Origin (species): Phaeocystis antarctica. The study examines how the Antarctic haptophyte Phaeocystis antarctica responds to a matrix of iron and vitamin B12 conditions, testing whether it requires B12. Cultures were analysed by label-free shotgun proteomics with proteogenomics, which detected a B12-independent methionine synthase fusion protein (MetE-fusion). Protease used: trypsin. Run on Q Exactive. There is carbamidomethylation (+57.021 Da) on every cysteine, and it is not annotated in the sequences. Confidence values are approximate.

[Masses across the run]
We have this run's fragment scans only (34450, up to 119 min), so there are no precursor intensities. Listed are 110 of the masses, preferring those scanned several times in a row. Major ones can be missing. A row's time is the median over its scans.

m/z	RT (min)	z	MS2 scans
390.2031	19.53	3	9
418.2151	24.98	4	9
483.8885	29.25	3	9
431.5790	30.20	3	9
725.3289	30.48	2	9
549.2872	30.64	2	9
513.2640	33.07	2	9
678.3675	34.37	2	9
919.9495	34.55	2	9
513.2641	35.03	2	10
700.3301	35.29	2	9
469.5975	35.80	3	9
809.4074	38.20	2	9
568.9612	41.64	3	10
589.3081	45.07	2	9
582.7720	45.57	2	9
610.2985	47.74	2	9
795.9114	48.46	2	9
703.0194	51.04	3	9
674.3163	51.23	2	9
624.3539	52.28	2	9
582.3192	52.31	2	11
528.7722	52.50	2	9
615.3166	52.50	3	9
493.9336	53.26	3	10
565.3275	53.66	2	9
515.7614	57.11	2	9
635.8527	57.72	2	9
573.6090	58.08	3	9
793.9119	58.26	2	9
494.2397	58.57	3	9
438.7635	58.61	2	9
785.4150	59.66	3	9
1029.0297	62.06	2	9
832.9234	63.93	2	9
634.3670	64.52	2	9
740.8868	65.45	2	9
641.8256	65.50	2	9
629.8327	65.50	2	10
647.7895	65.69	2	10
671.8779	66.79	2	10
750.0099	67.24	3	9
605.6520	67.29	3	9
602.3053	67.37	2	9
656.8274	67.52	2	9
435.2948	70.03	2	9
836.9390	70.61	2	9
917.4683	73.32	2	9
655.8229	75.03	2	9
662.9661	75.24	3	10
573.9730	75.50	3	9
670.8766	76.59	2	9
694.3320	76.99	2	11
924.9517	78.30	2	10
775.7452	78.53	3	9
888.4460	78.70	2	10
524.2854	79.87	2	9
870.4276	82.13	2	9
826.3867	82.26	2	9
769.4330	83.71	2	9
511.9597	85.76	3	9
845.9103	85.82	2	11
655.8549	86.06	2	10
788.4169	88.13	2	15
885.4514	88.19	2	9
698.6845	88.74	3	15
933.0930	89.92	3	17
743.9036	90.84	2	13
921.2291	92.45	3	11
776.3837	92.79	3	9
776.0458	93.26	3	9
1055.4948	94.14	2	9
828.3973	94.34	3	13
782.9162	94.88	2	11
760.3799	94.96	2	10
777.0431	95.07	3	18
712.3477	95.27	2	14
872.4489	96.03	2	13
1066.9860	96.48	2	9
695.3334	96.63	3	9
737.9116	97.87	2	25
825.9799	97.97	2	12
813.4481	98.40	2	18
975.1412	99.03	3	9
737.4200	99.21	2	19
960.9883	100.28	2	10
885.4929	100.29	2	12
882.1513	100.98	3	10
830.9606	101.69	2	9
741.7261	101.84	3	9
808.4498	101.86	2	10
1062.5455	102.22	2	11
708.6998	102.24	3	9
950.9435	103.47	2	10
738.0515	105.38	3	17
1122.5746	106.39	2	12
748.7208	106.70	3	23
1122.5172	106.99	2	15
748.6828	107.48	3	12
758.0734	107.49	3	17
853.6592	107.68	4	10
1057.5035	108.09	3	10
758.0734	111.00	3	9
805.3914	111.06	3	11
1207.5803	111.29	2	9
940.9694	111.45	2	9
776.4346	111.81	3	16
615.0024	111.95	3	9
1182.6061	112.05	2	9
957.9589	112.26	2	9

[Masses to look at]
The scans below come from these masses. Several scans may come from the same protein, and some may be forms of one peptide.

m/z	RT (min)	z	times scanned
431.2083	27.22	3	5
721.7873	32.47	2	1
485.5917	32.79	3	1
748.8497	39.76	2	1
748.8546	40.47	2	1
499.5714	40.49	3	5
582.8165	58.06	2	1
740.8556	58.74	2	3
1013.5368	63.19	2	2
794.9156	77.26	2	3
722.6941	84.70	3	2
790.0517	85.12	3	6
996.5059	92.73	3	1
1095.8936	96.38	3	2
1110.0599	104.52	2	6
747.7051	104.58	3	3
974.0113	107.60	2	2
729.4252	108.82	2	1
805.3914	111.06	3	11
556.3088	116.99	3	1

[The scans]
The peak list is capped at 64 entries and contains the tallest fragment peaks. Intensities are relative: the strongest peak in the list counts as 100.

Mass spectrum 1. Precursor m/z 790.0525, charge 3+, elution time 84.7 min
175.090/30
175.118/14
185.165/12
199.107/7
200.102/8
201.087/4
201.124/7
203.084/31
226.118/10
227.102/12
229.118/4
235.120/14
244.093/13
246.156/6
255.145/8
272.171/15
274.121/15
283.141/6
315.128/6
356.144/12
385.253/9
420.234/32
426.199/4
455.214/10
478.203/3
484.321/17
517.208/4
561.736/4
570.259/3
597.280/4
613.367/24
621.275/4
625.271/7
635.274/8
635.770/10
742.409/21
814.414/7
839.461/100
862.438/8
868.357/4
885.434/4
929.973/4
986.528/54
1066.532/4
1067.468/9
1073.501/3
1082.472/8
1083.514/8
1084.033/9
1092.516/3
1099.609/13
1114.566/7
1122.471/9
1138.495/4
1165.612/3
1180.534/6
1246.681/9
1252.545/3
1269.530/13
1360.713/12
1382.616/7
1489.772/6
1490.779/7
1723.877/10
Call: MAAQDQPHENFIFPEEVLPR
Reliability: very high
From: Photosystem II D2 protein (psbD, G9FIC0)
Fragment matches:
y1: 175.118
y2: 272.171
y3: 385.253
y4: 484.321
y5: 613.367
y6: 742.409
y7: 839.461
y7++: 420.234
y8: 986.528
y9: 1099.609
y10: 1246.681
y11: 1360.713
y12: 1489.772
y14: 1723.877
y14++: 862.438
b2: 203.084
b3: 274.121
b5: 517.208
b10: 1122.471
b10++: 561.736
b11: 1269.530
b11++: 635.274
b12: 1382.616
y2-NH3: 255.145
a2: 175.090
internal PE-CO: 199.107
internal AQ: 200.102
internal EV-CO: 201.124
internal QP: 226.118
internal PE: 227.102
internal EV: 229.118
internal PH: 235.120
internal QD: 244.093
internal AQD: 315.128
internal PEE: 356.144
internal PEEV: 455.214
internal DQPH: 478.203
internal PHENF: 625.271
b11++ iso1: 635.770
y12 iso1: 1490.779

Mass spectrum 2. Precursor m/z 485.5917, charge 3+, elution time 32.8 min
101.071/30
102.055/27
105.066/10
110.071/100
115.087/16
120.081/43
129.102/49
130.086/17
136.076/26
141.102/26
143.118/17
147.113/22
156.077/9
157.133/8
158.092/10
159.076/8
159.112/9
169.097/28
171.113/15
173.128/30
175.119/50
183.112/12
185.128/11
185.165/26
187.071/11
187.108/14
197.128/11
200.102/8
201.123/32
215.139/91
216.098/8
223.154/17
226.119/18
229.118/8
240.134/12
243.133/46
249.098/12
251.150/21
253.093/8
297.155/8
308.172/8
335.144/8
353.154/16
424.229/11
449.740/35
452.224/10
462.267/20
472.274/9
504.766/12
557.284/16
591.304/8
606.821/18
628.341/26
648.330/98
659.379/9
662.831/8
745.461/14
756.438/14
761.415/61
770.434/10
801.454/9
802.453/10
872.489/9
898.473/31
Call: LEVSQHLGESTVR
Reliability: very high
From: ATP synthase subunit beta (PANT1444_LOCUS20575, A0A7S0I4T9)
Fragment matches:
y1: 175.119
y4: 462.267
y5: 591.304
y6: 648.330
y7: 761.415
y8: 898.473
y8++: 449.740
y11++: 606.821
b2: 243.133
y1-NH3: 158.092
y9-H2O++: 504.766
y12-NH3++: 662.831
a2: 215.139
internal LG-CO: 143.118
internal GE-CO: 159.076
internal VS-CO: 159.112
internal VS-H2O: 169.097
internal LG: 171.113
internal TV-CO: 173.128
internal TV-H2O: 183.112
internal GE: 187.071
internal VS: 187.108
internal TV: 201.123
internal SQ: 216.098
internal HL-CO: 223.154
internal EV: 229.118
internal HL: 251.150
internal HLG: 308.172
internal SQH-H2O: 335.144
internal SQH: 353.154
internal VSQH: 452.224
imm. Q: 101.071
imm. E: 102.055
imm. H: 110.071

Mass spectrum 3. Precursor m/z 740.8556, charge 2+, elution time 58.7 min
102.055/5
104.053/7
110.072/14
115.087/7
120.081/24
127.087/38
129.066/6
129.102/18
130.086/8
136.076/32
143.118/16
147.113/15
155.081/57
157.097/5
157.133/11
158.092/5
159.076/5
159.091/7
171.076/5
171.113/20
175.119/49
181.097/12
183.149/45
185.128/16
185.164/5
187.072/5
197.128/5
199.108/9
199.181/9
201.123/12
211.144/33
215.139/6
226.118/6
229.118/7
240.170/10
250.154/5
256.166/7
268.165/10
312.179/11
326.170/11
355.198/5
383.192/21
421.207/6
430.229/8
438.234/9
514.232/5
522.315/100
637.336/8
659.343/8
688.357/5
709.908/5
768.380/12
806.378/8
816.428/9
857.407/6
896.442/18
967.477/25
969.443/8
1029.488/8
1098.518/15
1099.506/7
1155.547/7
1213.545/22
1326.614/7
Call: GPIDMAQMDPIHR
Reliability: very high
From: ATP synthase subunit beta (PANT1444_LOCUS20575, A0A7S0I4T9)
Fragment matches:
y1: 175.119
y2: 312.179
y4: 522.315
y5: 637.336
y6: 768.380
y7: 896.442
y8: 967.477
y9: 1098.518
y10: 1213.545
b2: 155.081
b3: 268.165
b4: 383.192
b5: 514.232
y1-NH3: 158.092
b3-H2O: 250.154
a2: 127.087
a3: 240.170
a4: 355.198
internal PI-CO: 183.149
internal ID-CO: 201.123
internal PI: 211.144
internal ID: 229.118
internal PID: 326.170
imm. M: 104.053
imm. H: 110.072

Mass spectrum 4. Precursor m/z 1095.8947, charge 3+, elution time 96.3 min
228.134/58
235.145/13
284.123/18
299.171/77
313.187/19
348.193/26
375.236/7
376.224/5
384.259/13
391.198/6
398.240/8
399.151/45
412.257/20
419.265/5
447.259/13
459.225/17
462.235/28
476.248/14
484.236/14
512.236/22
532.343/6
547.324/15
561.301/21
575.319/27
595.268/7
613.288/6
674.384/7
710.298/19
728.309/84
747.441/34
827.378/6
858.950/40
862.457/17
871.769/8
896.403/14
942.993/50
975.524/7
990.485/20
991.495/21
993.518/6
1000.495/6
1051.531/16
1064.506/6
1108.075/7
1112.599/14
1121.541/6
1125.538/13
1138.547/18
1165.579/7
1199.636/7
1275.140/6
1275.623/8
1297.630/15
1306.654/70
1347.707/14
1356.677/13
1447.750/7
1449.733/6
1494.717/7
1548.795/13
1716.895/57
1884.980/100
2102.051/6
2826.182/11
Call: VQAIYVPADDLTDPAPATTFSHLDATTVLSR
Reliability: very high
From: ATP synthase subunit beta (PANT1444_LOCUS20575, A0A7S0I4T9)
Fragment matches:
y3: 375.236
y7: 747.441
y8: 862.457
y10: 1112.599
y11: 1199.636
y13: 1447.750
y14: 1548.795
y16: 1716.895
y16++: 858.950
y18: 1884.980
y18++: 942.993
y19++: 1000.495
y25++: 1306.654
b2: 228.134
b3: 299.171
b4: 412.257
b5: 575.319
b6: 674.384
y19-H2O++: 991.495
y25-H2O++: 1297.630
a4: 384.259
a5: 547.324
internal PAD: 284.123
internal QAI: 313.187
internal AIY: 348.193
internal IYV: 376.224
internal PADD: 399.151
internal AIYV: 447.259
internal QAIY: 476.248
internal PADDL: 512.236

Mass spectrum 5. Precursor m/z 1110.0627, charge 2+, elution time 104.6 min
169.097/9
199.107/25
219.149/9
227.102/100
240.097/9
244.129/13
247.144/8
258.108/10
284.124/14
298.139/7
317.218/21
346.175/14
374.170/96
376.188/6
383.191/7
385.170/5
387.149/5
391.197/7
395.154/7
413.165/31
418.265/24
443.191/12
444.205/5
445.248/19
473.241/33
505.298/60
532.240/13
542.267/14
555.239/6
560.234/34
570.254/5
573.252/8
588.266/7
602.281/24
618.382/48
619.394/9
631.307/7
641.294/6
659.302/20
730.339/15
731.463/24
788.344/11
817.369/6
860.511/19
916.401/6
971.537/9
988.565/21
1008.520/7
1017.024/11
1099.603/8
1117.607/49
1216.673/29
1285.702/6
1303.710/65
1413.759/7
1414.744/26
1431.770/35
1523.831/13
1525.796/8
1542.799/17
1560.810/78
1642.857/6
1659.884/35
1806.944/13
Call: DAPEFVEQSVEQEILSTGIK
Reliability: very high
From: ATP synthase subunit beta (PANT1444_LOCUS20575, A0A7S0I4T9)
Fragment matches:
y3: 317.218
y4: 418.265
y5: 505.298
y6: 618.382
y7: 731.463
y8: 860.511
y9: 988.565
y10: 1117.607
y11: 1216.673
y12: 1303.710
y13: 1431.770
y14: 1560.810
y15: 1659.884
y16: 1806.944
y18++: 1017.024
b3: 284.124
b4: 413.165
b5: 560.234
b6: 659.302
b7: 788.344
b8: 916.401
y9-NH3: 971.537
y10-H2O: 1099.603
y12-H2O: 1285.702
y13-H2O: 1413.759
y13-NH3: 1414.744
y14-H2O: 1542.799
y15-NH3: 1642.857
y18-NH3++: 1008.520
b4-H2O: 395.154
b6-H2O: 641.294
a4: 385.170
a5: 532.240
a6: 631.307
internal AP: 169.097
internal PE-CO: 199.107
internal FV-CO: 219.149
internal PE: 227.102
internal EQ-H2O: 240.097
internal FV: 247.144
internal EQ: 258.108
internal APE: 298.139
internal PEF: 374.170
internal EFV: 376.188
internal EQE: 387.149
internal VEQS: 444.205
internal PEFV: 473.241
internal PEFVE: 602.281
internal PEFVEQ: 730.339

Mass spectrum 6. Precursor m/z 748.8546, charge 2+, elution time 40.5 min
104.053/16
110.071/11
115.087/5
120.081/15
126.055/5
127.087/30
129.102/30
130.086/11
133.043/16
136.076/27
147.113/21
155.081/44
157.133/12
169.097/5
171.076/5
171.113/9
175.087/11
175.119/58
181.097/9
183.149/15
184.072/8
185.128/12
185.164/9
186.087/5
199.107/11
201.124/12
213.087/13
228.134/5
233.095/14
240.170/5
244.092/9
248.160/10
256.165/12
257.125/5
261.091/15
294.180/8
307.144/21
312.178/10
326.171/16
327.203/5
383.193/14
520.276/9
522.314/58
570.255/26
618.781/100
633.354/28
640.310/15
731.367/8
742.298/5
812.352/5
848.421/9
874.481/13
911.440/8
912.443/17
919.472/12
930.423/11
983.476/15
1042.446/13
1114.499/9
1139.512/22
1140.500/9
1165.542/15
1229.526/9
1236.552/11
Against scan 3, the neutral mass is about 16.00 Da heavier. The peaks in common include scan 3's b2, b4, y1, y2 and y4. Shifted by that mass: that scan's y7 to 912.443, y8 to 983.476, y9 to 1114.499, y10 to 1229.526.
Call: GPIDMAQM[Oxidation]DPIHR
Reliability: very high
From: ATP synthase subunit beta (PANT1444_LOCUS20575, A0A7S0I4T9)
Fragment matches:
y1: 175.119
y2: 312.178
y4: 522.314
y7: 912.443
y8: 983.476
y9: 1114.499
y10: 1229.526
b2: 155.081
b4: 383.193
y8-CH4SO: 919.472
y10-CH4SO: 1165.542
a2: 127.087
a3: 240.170
internal PID: 326.171
imm. M: 104.053
imm. H: 110.071

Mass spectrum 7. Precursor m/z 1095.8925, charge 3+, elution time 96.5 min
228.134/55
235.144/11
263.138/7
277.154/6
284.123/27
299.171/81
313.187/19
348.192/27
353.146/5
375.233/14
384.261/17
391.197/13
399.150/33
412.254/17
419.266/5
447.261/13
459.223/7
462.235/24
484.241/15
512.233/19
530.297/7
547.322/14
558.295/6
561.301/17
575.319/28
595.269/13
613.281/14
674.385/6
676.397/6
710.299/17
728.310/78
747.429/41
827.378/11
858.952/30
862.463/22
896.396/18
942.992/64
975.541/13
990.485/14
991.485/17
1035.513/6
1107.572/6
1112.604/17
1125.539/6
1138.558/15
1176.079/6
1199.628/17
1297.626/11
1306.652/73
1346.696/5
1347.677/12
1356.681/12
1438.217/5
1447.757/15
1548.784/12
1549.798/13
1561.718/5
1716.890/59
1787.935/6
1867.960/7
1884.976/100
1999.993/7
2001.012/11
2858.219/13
The same precursor as scan 4 and at about the same time. Recurring here: scan 4's y11, y13, y14, y16, y16++, y18, y18++ and y25++.
Call: VQAIYVPADDLTDPAPATTFSHLDATTVLSR
Reliability: very high
From: ATP synthase subunit beta (PANT1444_LOCUS20575, A0A7S0I4T9)
Fragment matches:
y3: 375.233
y6: 676.397
y7: 747.429
y8: 862.463
y9: 975.541
y10: 1112.604
y11: 1199.628
y12: 1346.696
y13: 1447.757
y14: 1548.784
y16: 1716.890
y16++: 858.952
y17: 1787.935
y18: 1884.976
y18++: 942.992
y19: 1999.993
y21++: 1107.572
y25++: 1306.652
b2: 228.134
b3: 299.171
b4: 412.254
b5: 575.319
b6: 674.385
y18-NH3: 1867.960
y19-H2O++: 991.485
y25-H2O++: 1297.626
b5-NH3: 558.295
a4: 384.261
a5: 547.322
internal YV-CO: 235.144
internal YV: 263.138
internal IY: 277.154
internal PAD: 284.123
internal QAI: 313.187
internal AIY: 348.192
internal PADD: 399.150
internal AIYV: 447.261
internal PADDL: 512.233
internal PADDLT: 613.281
y14 iso1: 1549.798
y19 iso1: 2001.012

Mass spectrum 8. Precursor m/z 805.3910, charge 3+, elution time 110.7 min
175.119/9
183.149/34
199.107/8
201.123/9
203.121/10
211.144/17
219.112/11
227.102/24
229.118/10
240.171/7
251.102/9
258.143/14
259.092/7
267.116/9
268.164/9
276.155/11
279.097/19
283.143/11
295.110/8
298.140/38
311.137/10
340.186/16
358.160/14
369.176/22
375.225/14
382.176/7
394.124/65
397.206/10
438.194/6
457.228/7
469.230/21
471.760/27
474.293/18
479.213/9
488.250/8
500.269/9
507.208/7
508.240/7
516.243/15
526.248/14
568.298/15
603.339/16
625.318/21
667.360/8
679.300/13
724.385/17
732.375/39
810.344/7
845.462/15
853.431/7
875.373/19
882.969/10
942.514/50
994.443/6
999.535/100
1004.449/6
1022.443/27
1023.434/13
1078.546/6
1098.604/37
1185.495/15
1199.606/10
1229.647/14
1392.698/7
Call: YDDLPEAAFYMVGPIEEVVEK
Reliability: very high
From: ATP synthase subunit beta (PANT1444_LOCUS20575, A0A7S0I4T9)
Fragment matches:
y2: 276.155
y3: 375.225
y4: 474.293
y5: 603.339
y6: 732.375
y7: 845.462
y8: 942.514
y8++: 471.760
y9: 999.535
y9++: 500.269
y10: 1098.604
y11: 1229.647
y12: 1392.698
b2: 279.097
b3: 394.124
b4: 507.208
b8: 875.373
b9: 1022.443
b10: 1185.495
y2-H2O: 258.143
b9-H2O: 1004.449
a2: 251.102
a4: 479.213
internal LP-CO: 183.149
internal PE-CO: 199.107
internal DL-CO: 201.123
internal LP: 211.144
internal AF: 219.112
internal PE: 227.102
internal DL: 229.118
internal EE: 259.092
internal YM-CO: 267.116
internal GPI: 268.164
internal FY-CO: 283.143
internal YM: 295.110
internal PEA: 298.140
internal FY: 311.137
internal LPE: 340.186
internal EEV: 358.160
internal PEAA: 369.176
internal AFY: 382.176
internal GPIE: 397.206
internal EEVV: 457.228
internal PIEE: 469.230
internal PEAAF: 516.243
internal PIEEV: 568.298

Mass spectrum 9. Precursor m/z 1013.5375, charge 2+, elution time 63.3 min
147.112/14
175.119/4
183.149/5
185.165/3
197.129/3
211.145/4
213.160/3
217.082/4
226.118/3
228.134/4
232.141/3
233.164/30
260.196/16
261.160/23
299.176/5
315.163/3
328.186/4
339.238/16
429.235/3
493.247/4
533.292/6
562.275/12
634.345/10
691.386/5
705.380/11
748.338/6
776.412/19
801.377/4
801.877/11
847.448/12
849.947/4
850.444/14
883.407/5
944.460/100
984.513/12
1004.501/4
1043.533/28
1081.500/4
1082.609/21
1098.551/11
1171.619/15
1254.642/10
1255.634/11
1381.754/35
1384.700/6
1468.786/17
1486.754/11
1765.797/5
Call: VLDTESPIKVPVGEGCLGR
Reliability: very high
From: ATP synthase subunit beta (PANT1444_LOCUS20575, A0A7S0I4T9)
Fragment matches:
y1: 175.119
y2: 232.141
y5: 562.275
y7: 748.338
y9: 944.460
y10: 1043.533
y11: 1171.619
y13: 1381.754
y13++: 691.386
y14: 1468.786
y16++: 849.947
b2: 213.160
b3: 328.186
b4: 429.235
b10: 1082.609
y12-NH3++: 634.345
b10-NH3++: 533.292
a2: 185.165
internal PI-CO: 183.149
internal VP: 197.129
internal PI: 211.145
internal DT: 217.082
internal PIK: 339.238
Apparently also in the isolation window: FLYSMEGVNHAAATSGEIK/2 at m/z 1012.99, with y1 147.112, y2 260.196, b2 261.160, y7 705.380, y8 776.412, y9 847.448, y10 984.513, y11 1098.551, y13 1254.642

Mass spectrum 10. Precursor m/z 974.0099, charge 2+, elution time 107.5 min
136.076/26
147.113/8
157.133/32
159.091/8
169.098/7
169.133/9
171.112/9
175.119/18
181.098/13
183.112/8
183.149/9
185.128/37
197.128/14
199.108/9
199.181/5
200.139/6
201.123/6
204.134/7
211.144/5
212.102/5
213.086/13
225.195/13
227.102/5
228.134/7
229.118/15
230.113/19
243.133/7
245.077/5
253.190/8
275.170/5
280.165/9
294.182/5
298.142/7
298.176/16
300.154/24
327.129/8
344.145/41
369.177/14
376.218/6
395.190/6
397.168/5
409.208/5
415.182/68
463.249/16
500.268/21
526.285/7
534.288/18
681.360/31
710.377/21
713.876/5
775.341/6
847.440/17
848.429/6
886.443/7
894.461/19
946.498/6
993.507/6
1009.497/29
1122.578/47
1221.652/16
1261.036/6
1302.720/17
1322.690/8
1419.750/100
Call: ALDDLPTVLDNVFASTAGK
Reliability: very high
From: Prolyl 4-hydroxylase alpha subunit domain-containing protein (PANT1444_LOCUS6064, A0A7S0HG85)
Fragment matches:
y1: 147.113
y2: 204.134
y3: 275.170
y4: 376.218
y5: 463.249
y6: 534.288
y7: 681.360
y9: 894.461
y10: 1009.497
y11: 1122.578
y12: 1221.652
y13: 1322.690
y14: 1419.750
y14++: 710.377
b2: 185.128
b3: 300.154
b4: 415.182
b4-H2O: 397.168
a2: 157.133
internal PT-CO: 171.112
internal PT-H2O: 181.098
internal TV-H2O: 183.112
internal LP-CO: 183.149
internal PT: 199.108
internal TV: 201.123
internal LP: 211.144
internal TAG-H2O: 212.102
internal LD: 229.118
internal TAG: 230.113
internal PTV-H2O: 280.165
internal PTV: 298.176
internal LDD: 344.145
internal PTVLD: 526.285

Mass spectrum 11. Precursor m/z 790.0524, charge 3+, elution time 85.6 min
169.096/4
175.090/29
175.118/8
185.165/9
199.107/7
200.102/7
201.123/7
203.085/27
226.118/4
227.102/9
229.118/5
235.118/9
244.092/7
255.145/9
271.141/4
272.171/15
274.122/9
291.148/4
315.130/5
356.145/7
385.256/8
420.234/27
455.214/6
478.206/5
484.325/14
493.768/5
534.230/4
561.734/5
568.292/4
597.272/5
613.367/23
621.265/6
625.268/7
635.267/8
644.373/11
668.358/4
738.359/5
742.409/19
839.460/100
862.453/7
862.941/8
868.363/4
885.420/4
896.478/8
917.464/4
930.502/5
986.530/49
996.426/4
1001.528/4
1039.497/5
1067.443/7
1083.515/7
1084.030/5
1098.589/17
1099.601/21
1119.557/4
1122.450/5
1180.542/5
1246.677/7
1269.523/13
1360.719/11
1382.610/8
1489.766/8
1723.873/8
The same precursor as scan 1. Shared peaks include scan 1's y7, y7++, y8, y9, y10, y11, y12 and y14.
Call: MAAQDQPHENFIFPEEVLPR
Reliability: very high
From: Photosystem II D2 protein (psbD, G9FIC0)
Fragment matches:
y1: 175.118
y2: 272.171
y3: 385.256
y4: 484.325
y5: 613.367
y6: 742.409
y7: 839.460
y7++: 420.234
y8: 986.530
y8++: 493.768
y9: 1099.601
y10: 1246.677
y11: 1360.719
y12: 1489.766
y14: 1723.873
b2: 203.085
b3: 274.122
b10: 1122.450
b10++: 561.734
b11: 1269.523
b11++: 635.267
b12: 1382.610
y2-NH3: 255.145
y15-H2O++: 917.464
y17-NH3++: 1039.497
a2: 175.090
internal PE-CO: 199.107
internal AQ: 200.102
internal EV-CO: 201.123
internal QP: 226.118
internal PE: 227.102
internal EV: 229.118
internal PH: 235.118
internal QD: 244.092
internal AAQ: 271.141
internal AQD: 315.130
internal PEE: 356.145
internal PEEV: 455.214
internal DQPH: 478.206
internal PHENF: 625.268
internal PHENFI: 738.359

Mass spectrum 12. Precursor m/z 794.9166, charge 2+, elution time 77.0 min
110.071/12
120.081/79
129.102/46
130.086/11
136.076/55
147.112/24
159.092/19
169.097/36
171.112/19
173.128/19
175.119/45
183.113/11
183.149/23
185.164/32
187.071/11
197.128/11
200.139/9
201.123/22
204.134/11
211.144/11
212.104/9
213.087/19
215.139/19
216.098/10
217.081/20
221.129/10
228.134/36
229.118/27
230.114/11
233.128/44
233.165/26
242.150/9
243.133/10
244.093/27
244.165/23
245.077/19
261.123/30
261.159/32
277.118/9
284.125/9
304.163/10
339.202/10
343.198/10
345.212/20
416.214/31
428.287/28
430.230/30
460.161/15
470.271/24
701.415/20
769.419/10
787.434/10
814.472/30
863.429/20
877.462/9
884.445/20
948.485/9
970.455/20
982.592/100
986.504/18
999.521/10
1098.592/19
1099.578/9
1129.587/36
Call: GGEDTFPALGLSVTPK
Reliability: high
From: Prolyl 4-hydroxylase alpha subunit domain-containing protein (PANT1444_LOCUS6064, A0A7S0HG85)
Fragment matches:
y1: 147.112
y2: 244.165
y3: 345.212
y7: 701.415
y10: 982.592
b3: 244.093
y1-H2O: 129.102
y1-NH3: 130.086
a3: 216.098
internal ALG: 242.150
internal PALG: 339.202
imm. F: 120.081

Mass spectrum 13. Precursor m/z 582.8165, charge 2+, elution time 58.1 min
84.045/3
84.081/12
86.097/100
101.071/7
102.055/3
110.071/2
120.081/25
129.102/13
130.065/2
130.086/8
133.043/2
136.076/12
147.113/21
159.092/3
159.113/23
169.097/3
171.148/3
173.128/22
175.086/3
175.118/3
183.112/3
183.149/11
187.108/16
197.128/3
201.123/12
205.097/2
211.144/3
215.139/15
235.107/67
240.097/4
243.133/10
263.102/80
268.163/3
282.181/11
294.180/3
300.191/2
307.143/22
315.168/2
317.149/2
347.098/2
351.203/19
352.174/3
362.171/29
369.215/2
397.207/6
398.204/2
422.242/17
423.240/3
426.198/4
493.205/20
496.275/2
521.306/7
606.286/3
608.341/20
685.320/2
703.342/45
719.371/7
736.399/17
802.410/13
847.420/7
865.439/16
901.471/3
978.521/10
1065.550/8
Call: VSLEQSVAGFK
Reliability: very high
From: ATP synthase subunit beta (PANT1444_LOCUS20575, A0A7S0I4T9)
Fragment matches:
y1: 147.113
y2: 294.180
y3: 351.203
y4: 422.242
y5: 521.306
y6: 608.341
y7: 736.399
y8: 865.439
y9: 978.521
y10: 1065.550
b2: 187.108
b3: 300.191
y1-H2O: 129.102
y1-NH3: 130.086
y7-NH3: 719.371
b2-H2O: 169.097
b3-H2O: 282.181
a2: 159.113
internal SL-CO: 173.128
internal SL-H2O: 183.112
internal SL: 201.123
internal GF: 205.097
internal LE-CO: 215.139
internal LE: 243.133
internal QSV: 315.168
imm. E-H2O: 84.045
imm. K-NH3: 84.081
imm. L/I: 86.097
imm. Q: 101.071
imm. E: 102.055
imm. F: 120.081

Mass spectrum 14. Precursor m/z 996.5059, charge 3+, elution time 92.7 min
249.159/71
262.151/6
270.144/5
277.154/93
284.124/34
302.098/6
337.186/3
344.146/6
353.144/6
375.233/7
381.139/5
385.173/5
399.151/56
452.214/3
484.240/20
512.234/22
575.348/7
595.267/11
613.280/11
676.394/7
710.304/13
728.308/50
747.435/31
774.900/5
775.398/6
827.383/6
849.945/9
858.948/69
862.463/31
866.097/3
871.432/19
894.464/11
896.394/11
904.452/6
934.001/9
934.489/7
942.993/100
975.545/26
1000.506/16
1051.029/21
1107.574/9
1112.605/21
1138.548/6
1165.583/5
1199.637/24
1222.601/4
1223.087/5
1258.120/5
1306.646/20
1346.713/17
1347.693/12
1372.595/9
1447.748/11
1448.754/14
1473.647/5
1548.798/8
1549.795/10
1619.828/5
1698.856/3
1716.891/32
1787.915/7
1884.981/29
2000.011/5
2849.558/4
Against scan 7, this peptide measures about 298.16 Da lighter. Recurring here: scan 7's y16, y16++, y17, y18, y18++, y19, y21++ and y25++. Shifted by that mass: scan 7's b5 to 277.154 (b2 here).
Call: IYVPADDLTDPAPATTFSHLDATTVLSR
Reliability: very high
From: ATP synthase subunit beta (PANT1444_LOCUS20575, A0A7S0I4T9)
Fragment matches:
y2: 262.151
y3: 375.233
y5: 575.348
y6: 676.394
y7: 747.435
y8: 862.463
y9: 975.545
y10: 1112.605
y11: 1199.637
y12: 1346.713
y13: 1447.748
y14: 1548.798
y14++: 774.900
y15: 1619.828
y16: 1716.891
y16++: 858.948
y17: 1787.915
y17++: 894.464
y18: 1884.981
y18++: 942.993
y19: 2000.011
y19++: 1000.506
y20++: 1051.029
y21++: 1107.574
y23++: 1222.601
y24++: 1258.120
y25++: 1306.646
y25+++: 871.432
y26+++: 904.452
b2: 277.154
y16-H2O++: 849.945
y18-NH3++: 934.489
a2: 249.159
internal PAT: 270.144
internal PAD: 284.124
internal ADD: 302.098
internal PAPA: 337.186
internal DDL: 344.146
internal TDPA: 385.173
internal PADD: 399.151
internal PADDL: 512.234
internal PADDLT: 613.280
y14++ iso1: 775.398
y13 iso1: 1448.754
y14 iso1: 1549.795

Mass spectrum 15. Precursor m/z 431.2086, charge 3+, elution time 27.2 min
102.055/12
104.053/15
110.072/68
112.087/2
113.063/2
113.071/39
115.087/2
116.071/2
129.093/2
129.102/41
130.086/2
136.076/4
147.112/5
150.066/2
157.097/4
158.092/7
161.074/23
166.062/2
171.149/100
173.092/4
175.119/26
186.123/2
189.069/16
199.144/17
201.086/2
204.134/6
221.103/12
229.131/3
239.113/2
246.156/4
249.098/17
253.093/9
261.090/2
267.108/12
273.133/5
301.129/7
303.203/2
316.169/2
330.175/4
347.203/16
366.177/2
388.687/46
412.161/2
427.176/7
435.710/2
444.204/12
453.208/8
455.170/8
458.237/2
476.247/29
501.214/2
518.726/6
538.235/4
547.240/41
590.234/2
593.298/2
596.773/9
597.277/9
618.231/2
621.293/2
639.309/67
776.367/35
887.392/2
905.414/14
Call: VVGMEHYETAR
Reliability: very high
From: ATP synthase subunit beta (PANT1444_LOCUS20575, A0A7S0I4T9)
Fragment matches:
y1: 175.119
y2: 246.156
y3: 347.203
y4: 476.247
y5: 639.309
y6: 776.367
y6++: 388.687
y7: 905.414
y7++: 453.208
y8++: 518.726
y9++: 547.240
y10++: 596.773
b2: 199.144
y1-NH3: 158.092
y2-NH3: 229.131
y3-NH3: 330.175
y4-H2O: 458.237
y5-H2O: 621.293
y7-H2O: 887.392
y7-H2O++: 444.204
y9-H2O++: 538.235
a2: 171.149
internal VG-CO: 129.102
internal VG: 157.097
internal GM-CO: 161.074
internal TA: 173.092
internal GM: 189.069
internal EH-CO: 239.113
internal EH-H2O: 249.098
internal ME: 261.090
internal EH: 267.108
internal HY-CO: 273.133
internal HY: 301.129
internal GMEH: 455.170
imm. E: 102.055
imm. M: 104.053
imm. H: 110.072
imm. R-NH3: 112.087
imm. Y: 136.076
y10++ iso1: 597.277

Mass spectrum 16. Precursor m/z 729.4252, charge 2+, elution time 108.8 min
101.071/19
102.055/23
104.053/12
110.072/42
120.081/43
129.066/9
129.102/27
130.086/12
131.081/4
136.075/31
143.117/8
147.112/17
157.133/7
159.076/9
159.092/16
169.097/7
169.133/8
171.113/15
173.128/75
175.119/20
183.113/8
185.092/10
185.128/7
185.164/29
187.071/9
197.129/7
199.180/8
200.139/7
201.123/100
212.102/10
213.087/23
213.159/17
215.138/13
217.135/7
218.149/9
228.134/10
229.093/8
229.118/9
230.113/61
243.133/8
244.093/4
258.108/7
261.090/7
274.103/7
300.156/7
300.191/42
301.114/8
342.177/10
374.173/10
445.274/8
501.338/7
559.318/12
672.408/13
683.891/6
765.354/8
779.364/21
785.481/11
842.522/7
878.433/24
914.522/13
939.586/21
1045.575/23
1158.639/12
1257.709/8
Call: TVVIMELINNIAK
Reliability: very high
From: ATP synthase subunit beta (PANT1444_LOCUS20575, A0A7S0I4T9)
Fragment matches:
y1: 147.112
y2: 218.149
y4: 445.274
y5: 559.318
y6: 672.408
y7: 785.481
y8: 914.522
y9: 1045.575
y10: 1158.639
y11: 1257.709
b2: 201.123
b3: 300.191
y1-H2O: 129.102
y1-NH3: 130.086
y2-H2O: 200.139
b2-H2O: 183.113
a2: 173.128
internal INN: 342.177
internal IME: 374.173
imm. E: 102.055
imm. M: 104.053

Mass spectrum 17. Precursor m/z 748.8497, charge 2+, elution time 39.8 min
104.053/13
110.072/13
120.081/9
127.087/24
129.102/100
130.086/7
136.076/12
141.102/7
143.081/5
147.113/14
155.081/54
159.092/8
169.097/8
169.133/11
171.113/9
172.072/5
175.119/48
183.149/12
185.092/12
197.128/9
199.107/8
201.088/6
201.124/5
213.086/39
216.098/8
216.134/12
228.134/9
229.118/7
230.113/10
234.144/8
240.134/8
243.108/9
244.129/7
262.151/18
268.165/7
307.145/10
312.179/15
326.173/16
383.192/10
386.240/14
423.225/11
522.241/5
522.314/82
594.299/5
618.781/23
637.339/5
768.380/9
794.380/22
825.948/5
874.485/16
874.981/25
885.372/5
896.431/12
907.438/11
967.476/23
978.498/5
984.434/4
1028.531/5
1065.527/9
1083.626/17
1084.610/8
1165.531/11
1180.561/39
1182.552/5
The same precursor as scan 6. A modification may sit on another residue here, which would move the fragments between the two sites. Recurring here: that scan's b2, b4, y1, y2 and y4.
Call: GPIDM[Oxidation]AQMDPIHR
Reliability: very high
From: ATP synthase subunit beta (PANT1444_LOCUS20575, A0A7S0I4T9)
Fragment matches:
y1: 175.119
y2: 312.179
y4: 522.314
y5: 637.339
y6: 768.380
y7: 896.431
y8: 967.476
b2: 155.081
b3: 268.165
b4: 383.192
a2: 127.087
internal PID: 326.173
imm. M: 104.053
imm. H: 110.072

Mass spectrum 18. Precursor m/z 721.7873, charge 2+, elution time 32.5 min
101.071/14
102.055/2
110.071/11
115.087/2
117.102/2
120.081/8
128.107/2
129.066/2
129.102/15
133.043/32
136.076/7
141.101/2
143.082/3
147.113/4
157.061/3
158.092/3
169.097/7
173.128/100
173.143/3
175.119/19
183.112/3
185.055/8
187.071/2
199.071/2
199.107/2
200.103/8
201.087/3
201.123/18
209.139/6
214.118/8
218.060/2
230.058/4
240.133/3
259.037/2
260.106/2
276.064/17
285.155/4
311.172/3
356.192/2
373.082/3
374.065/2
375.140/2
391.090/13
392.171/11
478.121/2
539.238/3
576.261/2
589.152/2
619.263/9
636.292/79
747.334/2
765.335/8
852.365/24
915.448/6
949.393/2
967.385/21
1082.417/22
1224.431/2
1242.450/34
Call: TVCDDSEPFGCR
Reliability: very high
From: Prolyl 4-hydroxylase alpha subunit domain-containing protein (PANT1444_LOCUS6064, A0A7S0HG85)
Fragment matches:
y1: 175.119
y3: 392.171
y4: 539.238
y5: 636.292
y6: 765.335
y7: 852.365
y8: 967.385
y9: 1082.417
y10: 1242.450
b2: 201.123
y1-NH3: 158.092
y3-NH3: 375.140
y5-NH3: 619.263
y10-H2O: 1224.431
b2-H2O: 183.112
a2: 173.128
internal GC: 218.060
internal VC: 260.106
internal CD: 276.064
internal CDD: 391.090
internal CDDS: 478.121
imm. E: 102.055
imm. F: 120.081
imm. C(cam): 133.043

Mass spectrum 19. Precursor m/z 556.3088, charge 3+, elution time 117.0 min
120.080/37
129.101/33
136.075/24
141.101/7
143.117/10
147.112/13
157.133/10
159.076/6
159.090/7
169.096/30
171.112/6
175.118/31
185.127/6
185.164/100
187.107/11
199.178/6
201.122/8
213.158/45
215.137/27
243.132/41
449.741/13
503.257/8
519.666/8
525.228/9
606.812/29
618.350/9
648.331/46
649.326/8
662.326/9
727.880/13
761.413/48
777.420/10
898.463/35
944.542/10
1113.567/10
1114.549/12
Relative to scan 2, the neutral mass is about 212.15 Da heavier. Recurring here: scan 2's y1, y6, y7, y8, y8++ and y11++.
Call: LVLEVSQHLGESTVR
Reliability: very high
From: ATP synthase subunit beta (PANT1444_LOCUS20575, A0A7S0I4T9)
Fragment matches:
y1: 175.118
y6: 648.331
y7: 761.413
y8: 898.463
y8++: 449.741
y10: 1113.567
y11++: 606.812
y13++: 727.880
y14++: 777.420
b2: 213.158
y12-H2O++: 662.326
a2: 185.164
internal LG-CO: 143.117
internal VS-H2O: 169.096
internal LG: 171.112
internal VS: 187.107
internal TV: 201.122
internal LE-CO: 215.137
internal LE: 243.132

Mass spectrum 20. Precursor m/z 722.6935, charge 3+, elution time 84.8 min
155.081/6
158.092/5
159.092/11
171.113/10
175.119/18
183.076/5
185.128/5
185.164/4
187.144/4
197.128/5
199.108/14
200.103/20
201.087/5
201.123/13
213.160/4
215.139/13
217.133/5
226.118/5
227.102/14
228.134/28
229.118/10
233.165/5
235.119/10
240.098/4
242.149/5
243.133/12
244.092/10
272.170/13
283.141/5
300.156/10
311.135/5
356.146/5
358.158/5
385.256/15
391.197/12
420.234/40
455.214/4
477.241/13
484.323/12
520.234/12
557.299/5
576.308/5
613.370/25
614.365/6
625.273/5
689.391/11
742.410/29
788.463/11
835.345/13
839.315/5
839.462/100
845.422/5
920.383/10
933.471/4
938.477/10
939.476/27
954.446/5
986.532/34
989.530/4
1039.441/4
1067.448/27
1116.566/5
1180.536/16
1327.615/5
Compared with scan 11, this peptide measures about 202.08 Da lighter. Recurring here: scan 11's y2, y3, y4, y5, y6, y7, y7++ and y8. Shifted by that mass: that scan's b10 to 920.383 (b8 here), b11 to 1067.448 (b9 here), b12 to 1180.536 (b10 here).
Call: AQDQPHENFIFPEEVLPR
Reliability: very high
From: Photosystem II D2 protein (psbD, G9FIC0)
Fragment matches:
y1: 175.119
y2: 272.170
y3: 385.256
y4: 484.323
y5: 613.370
y6: 742.410
y7: 839.462
y7++: 420.234
y8: 986.532
b2: 200.103
b8: 920.383
b9: 1067.448
b10: 1180.536
b11: 1327.615
y1-NH3: 158.092
b2-NH3: 183.076
internal VL-CO: 185.164
internal PE-CO: 199.108
internal EV-CO: 201.123
internal VL: 213.160
internal QP: 226.118
internal PE: 227.102
internal EV: 229.118
internal PH: 235.119
internal QD: 244.092
internal PEE: 356.146
internal EEV: 358.158
internal PEEV: 455.214
internal PHENF: 625.273

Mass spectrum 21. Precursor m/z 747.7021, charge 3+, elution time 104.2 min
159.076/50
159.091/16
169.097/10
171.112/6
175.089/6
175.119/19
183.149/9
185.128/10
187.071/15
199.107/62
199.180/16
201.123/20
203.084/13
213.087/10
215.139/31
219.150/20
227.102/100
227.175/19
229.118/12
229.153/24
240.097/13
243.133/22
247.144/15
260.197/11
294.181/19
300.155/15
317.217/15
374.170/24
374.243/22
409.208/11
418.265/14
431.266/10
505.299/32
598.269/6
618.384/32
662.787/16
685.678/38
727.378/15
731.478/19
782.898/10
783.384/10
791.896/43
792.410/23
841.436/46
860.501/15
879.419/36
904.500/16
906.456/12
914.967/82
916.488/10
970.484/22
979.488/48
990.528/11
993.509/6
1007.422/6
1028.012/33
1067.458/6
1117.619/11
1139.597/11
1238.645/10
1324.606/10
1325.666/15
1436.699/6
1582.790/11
Relative to scan 5, the neutral mass is about 21.97 Da heavier. Recurring here: that scan's y3, y4, y5, y6, y7 and y8. Shifted by that mass, divided by the ion's charge: that scan's y10 to 1139.597, y11 to 1238.645, y12 to 1325.666, y14 to 1582.790, y18++ to 1028.012.
Call: DAPEFVEQSVEQEILSTGIK plus a sodium ion in place of a proton (+21.982 Da), site not determined
Reliability: high
From: ATP synthase subunit beta (PANT1444_LOCUS20575, A0A7S0I4T9)
Fragment matches:
y2: 260.197
y3: 317.217
y4: 418.265
y5: 505.299
y6: 618.384
y7: 731.478
y8: 860.501
y10: 1139.597
y11: 1238.645
y12: 1325.666
y13++: 727.378
y14: 1582.790
y14++: 791.896
y15++: 841.436
y16++: 914.967
y17++: 979.488
y18++: 1028.012
y18+++: 685.678
b2: 187.071
y4-NH3++: 201.123
y13-NH3: 1436.699
y14-H2O++: 782.898
y14-NH3++: 783.384
y16-NH3++: 906.456
y17-H2O++: 970.484
a2: 159.076
internal AP: 169.097
internal GI: 171.112
internal PE-CO: 199.107
internal IL-CO: 199.180
internal EI-CO: 215.139
internal FV-CO: 219.150
internal PE: 227.102
internal IL: 227.175
internal VE: 229.118
internal EI: 243.133
internal FV: 247.144
internal PEF: 374.170

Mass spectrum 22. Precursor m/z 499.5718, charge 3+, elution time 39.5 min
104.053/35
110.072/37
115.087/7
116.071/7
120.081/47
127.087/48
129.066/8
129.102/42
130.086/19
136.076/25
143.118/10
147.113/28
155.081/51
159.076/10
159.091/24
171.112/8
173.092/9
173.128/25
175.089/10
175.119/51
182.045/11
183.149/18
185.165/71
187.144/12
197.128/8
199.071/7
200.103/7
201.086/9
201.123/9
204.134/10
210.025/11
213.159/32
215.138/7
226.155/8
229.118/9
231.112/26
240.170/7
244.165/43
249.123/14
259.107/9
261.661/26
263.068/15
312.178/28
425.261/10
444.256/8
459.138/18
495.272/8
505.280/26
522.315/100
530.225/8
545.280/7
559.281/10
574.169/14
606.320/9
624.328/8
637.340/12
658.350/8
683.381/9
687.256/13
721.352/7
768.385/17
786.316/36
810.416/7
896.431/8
Same neutral mass as scan 6, in a different charge state. A modification may sit on another residue here, which would move the fragments between the two sites. Recurring here: that scan's b2, y1, y2 and y4.
Call: GPIDM[Oxidation]AQMDPIHR
Reliability: very high
From: ATP synthase subunit beta (PANT1444_LOCUS20575, A0A7S0I4T9)
Fragment matches:
y1: 175.119
y2: 312.178
y3: 425.261
y4: 522.315
y4++: 261.661
y5: 637.340
y6: 768.385
y7: 896.431
b2: 155.081
b5: 530.225
a2: 127.087
a3: 240.170
imm. M: 104.053
imm. H: 110.072

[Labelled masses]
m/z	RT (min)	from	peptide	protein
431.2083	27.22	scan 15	VVGMEHYETAR	ATP synthase subunit beta (A0A7S0I4T9)
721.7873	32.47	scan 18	TVCDDSEPFGCR	Prolyl 4-hydroxylase alpha subunit domain-containing protein (A0A7S0HG85)
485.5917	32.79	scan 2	LEVSQHLGESTVR	ATP synthase subunit beta (A0A7S0I4T9)
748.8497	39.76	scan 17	GPIDM[Oxidation]AQMDPIHR	ATP synthase subunit beta (A0A7S0I4T9)
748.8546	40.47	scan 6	GPIDMAQM[Oxidation]DPIHR	ATP synthase subunit beta (A0A7S0I4T9)
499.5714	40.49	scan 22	GPIDM[Oxidation]AQMDPIHR	ATP synthase subunit beta (A0A7S0I4T9)
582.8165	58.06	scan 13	VSLEQSVAGFK	ATP synthase subunit beta (A0A7S0I4T9)
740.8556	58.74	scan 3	GPIDMAQMDPIHR	ATP synthase subunit beta (A0A7S0I4T9)
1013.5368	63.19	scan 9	VLDTESPIKVPVGEGCLGR	ATP synthase subunit beta (A0A7S0I4T9)
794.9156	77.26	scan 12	GGEDTFPALGLSVTPK	Prolyl 4-hydroxylase alpha subunit domain-containing protein (A0A7S0HG85)
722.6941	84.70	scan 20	AQDQPHENFIFPEEVLPR	psbD
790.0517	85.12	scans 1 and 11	MAAQDQPHENFIFPEEVLPR	psbD
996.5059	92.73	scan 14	IYVPADDLTDPAPATTFSHLDATTVLSR	ATP synthase subunit beta (A0A7S0I4T9)
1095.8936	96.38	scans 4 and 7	VQAIYVPADDLTDPAPATTFSHLDATTVLSR	ATP synthase subunit beta (A0A7S0I4T9)
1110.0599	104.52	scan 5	DAPEFVEQSVEQEILSTGIK	ATP synthase subunit beta (A0A7S0I4T9)
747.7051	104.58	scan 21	DAPEFVEQSVEQEILSTGIK plus a sodium ion in place of a proton (+21.982 Da), site not determined	ATP synthase subunit beta (A0A7S0I4T9)
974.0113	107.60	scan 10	ALDDLPTVLDNVFASTAGK	Prolyl 4-hydroxylase alpha subunit domain-containing protein (A0A7S0HG85)
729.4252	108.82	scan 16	TVVIMELINNIAK	ATP synthase subunit beta (A0A7S0I4T9)
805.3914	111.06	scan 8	YDDLPEAAFYMVGPIEEVVEK	ATP synthase subunit beta (A0A7S0I4T9)
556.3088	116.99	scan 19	LVLEVSQHLGESTVR	ATP synthase subunit beta (A0A7S0I4T9)

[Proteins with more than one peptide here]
- Scans 1, 11 and 20: 2 peptides of Photosystem II D2 protein (psbD, G9FIC0). These scans cover residues 328-347 of its 351 residues.
- Scans 2, 3, 4, 5, 6, 7, 8, 9, 13, 14, 15, 16, 17, 19, 21 and 22: 11 peptides of ATP synthase subunit beta (PANT1444_LOCUS20575, A0A7S0I4T9). These scans cover residues 63-77, 93-111, 124-156, 181-193, 324-354, 379-389, 449-459 and 466-486 of its 499 residues.
- Scans 10, 12 and 18: 3 peptides of Prolyl 4-hydroxylase alpha subunit domain-containing protein (PANT1444_LOCUS6064, A0A7S0HG85). These scans cover residues 195-213, 471-486 and 550-561 of its 586 residues.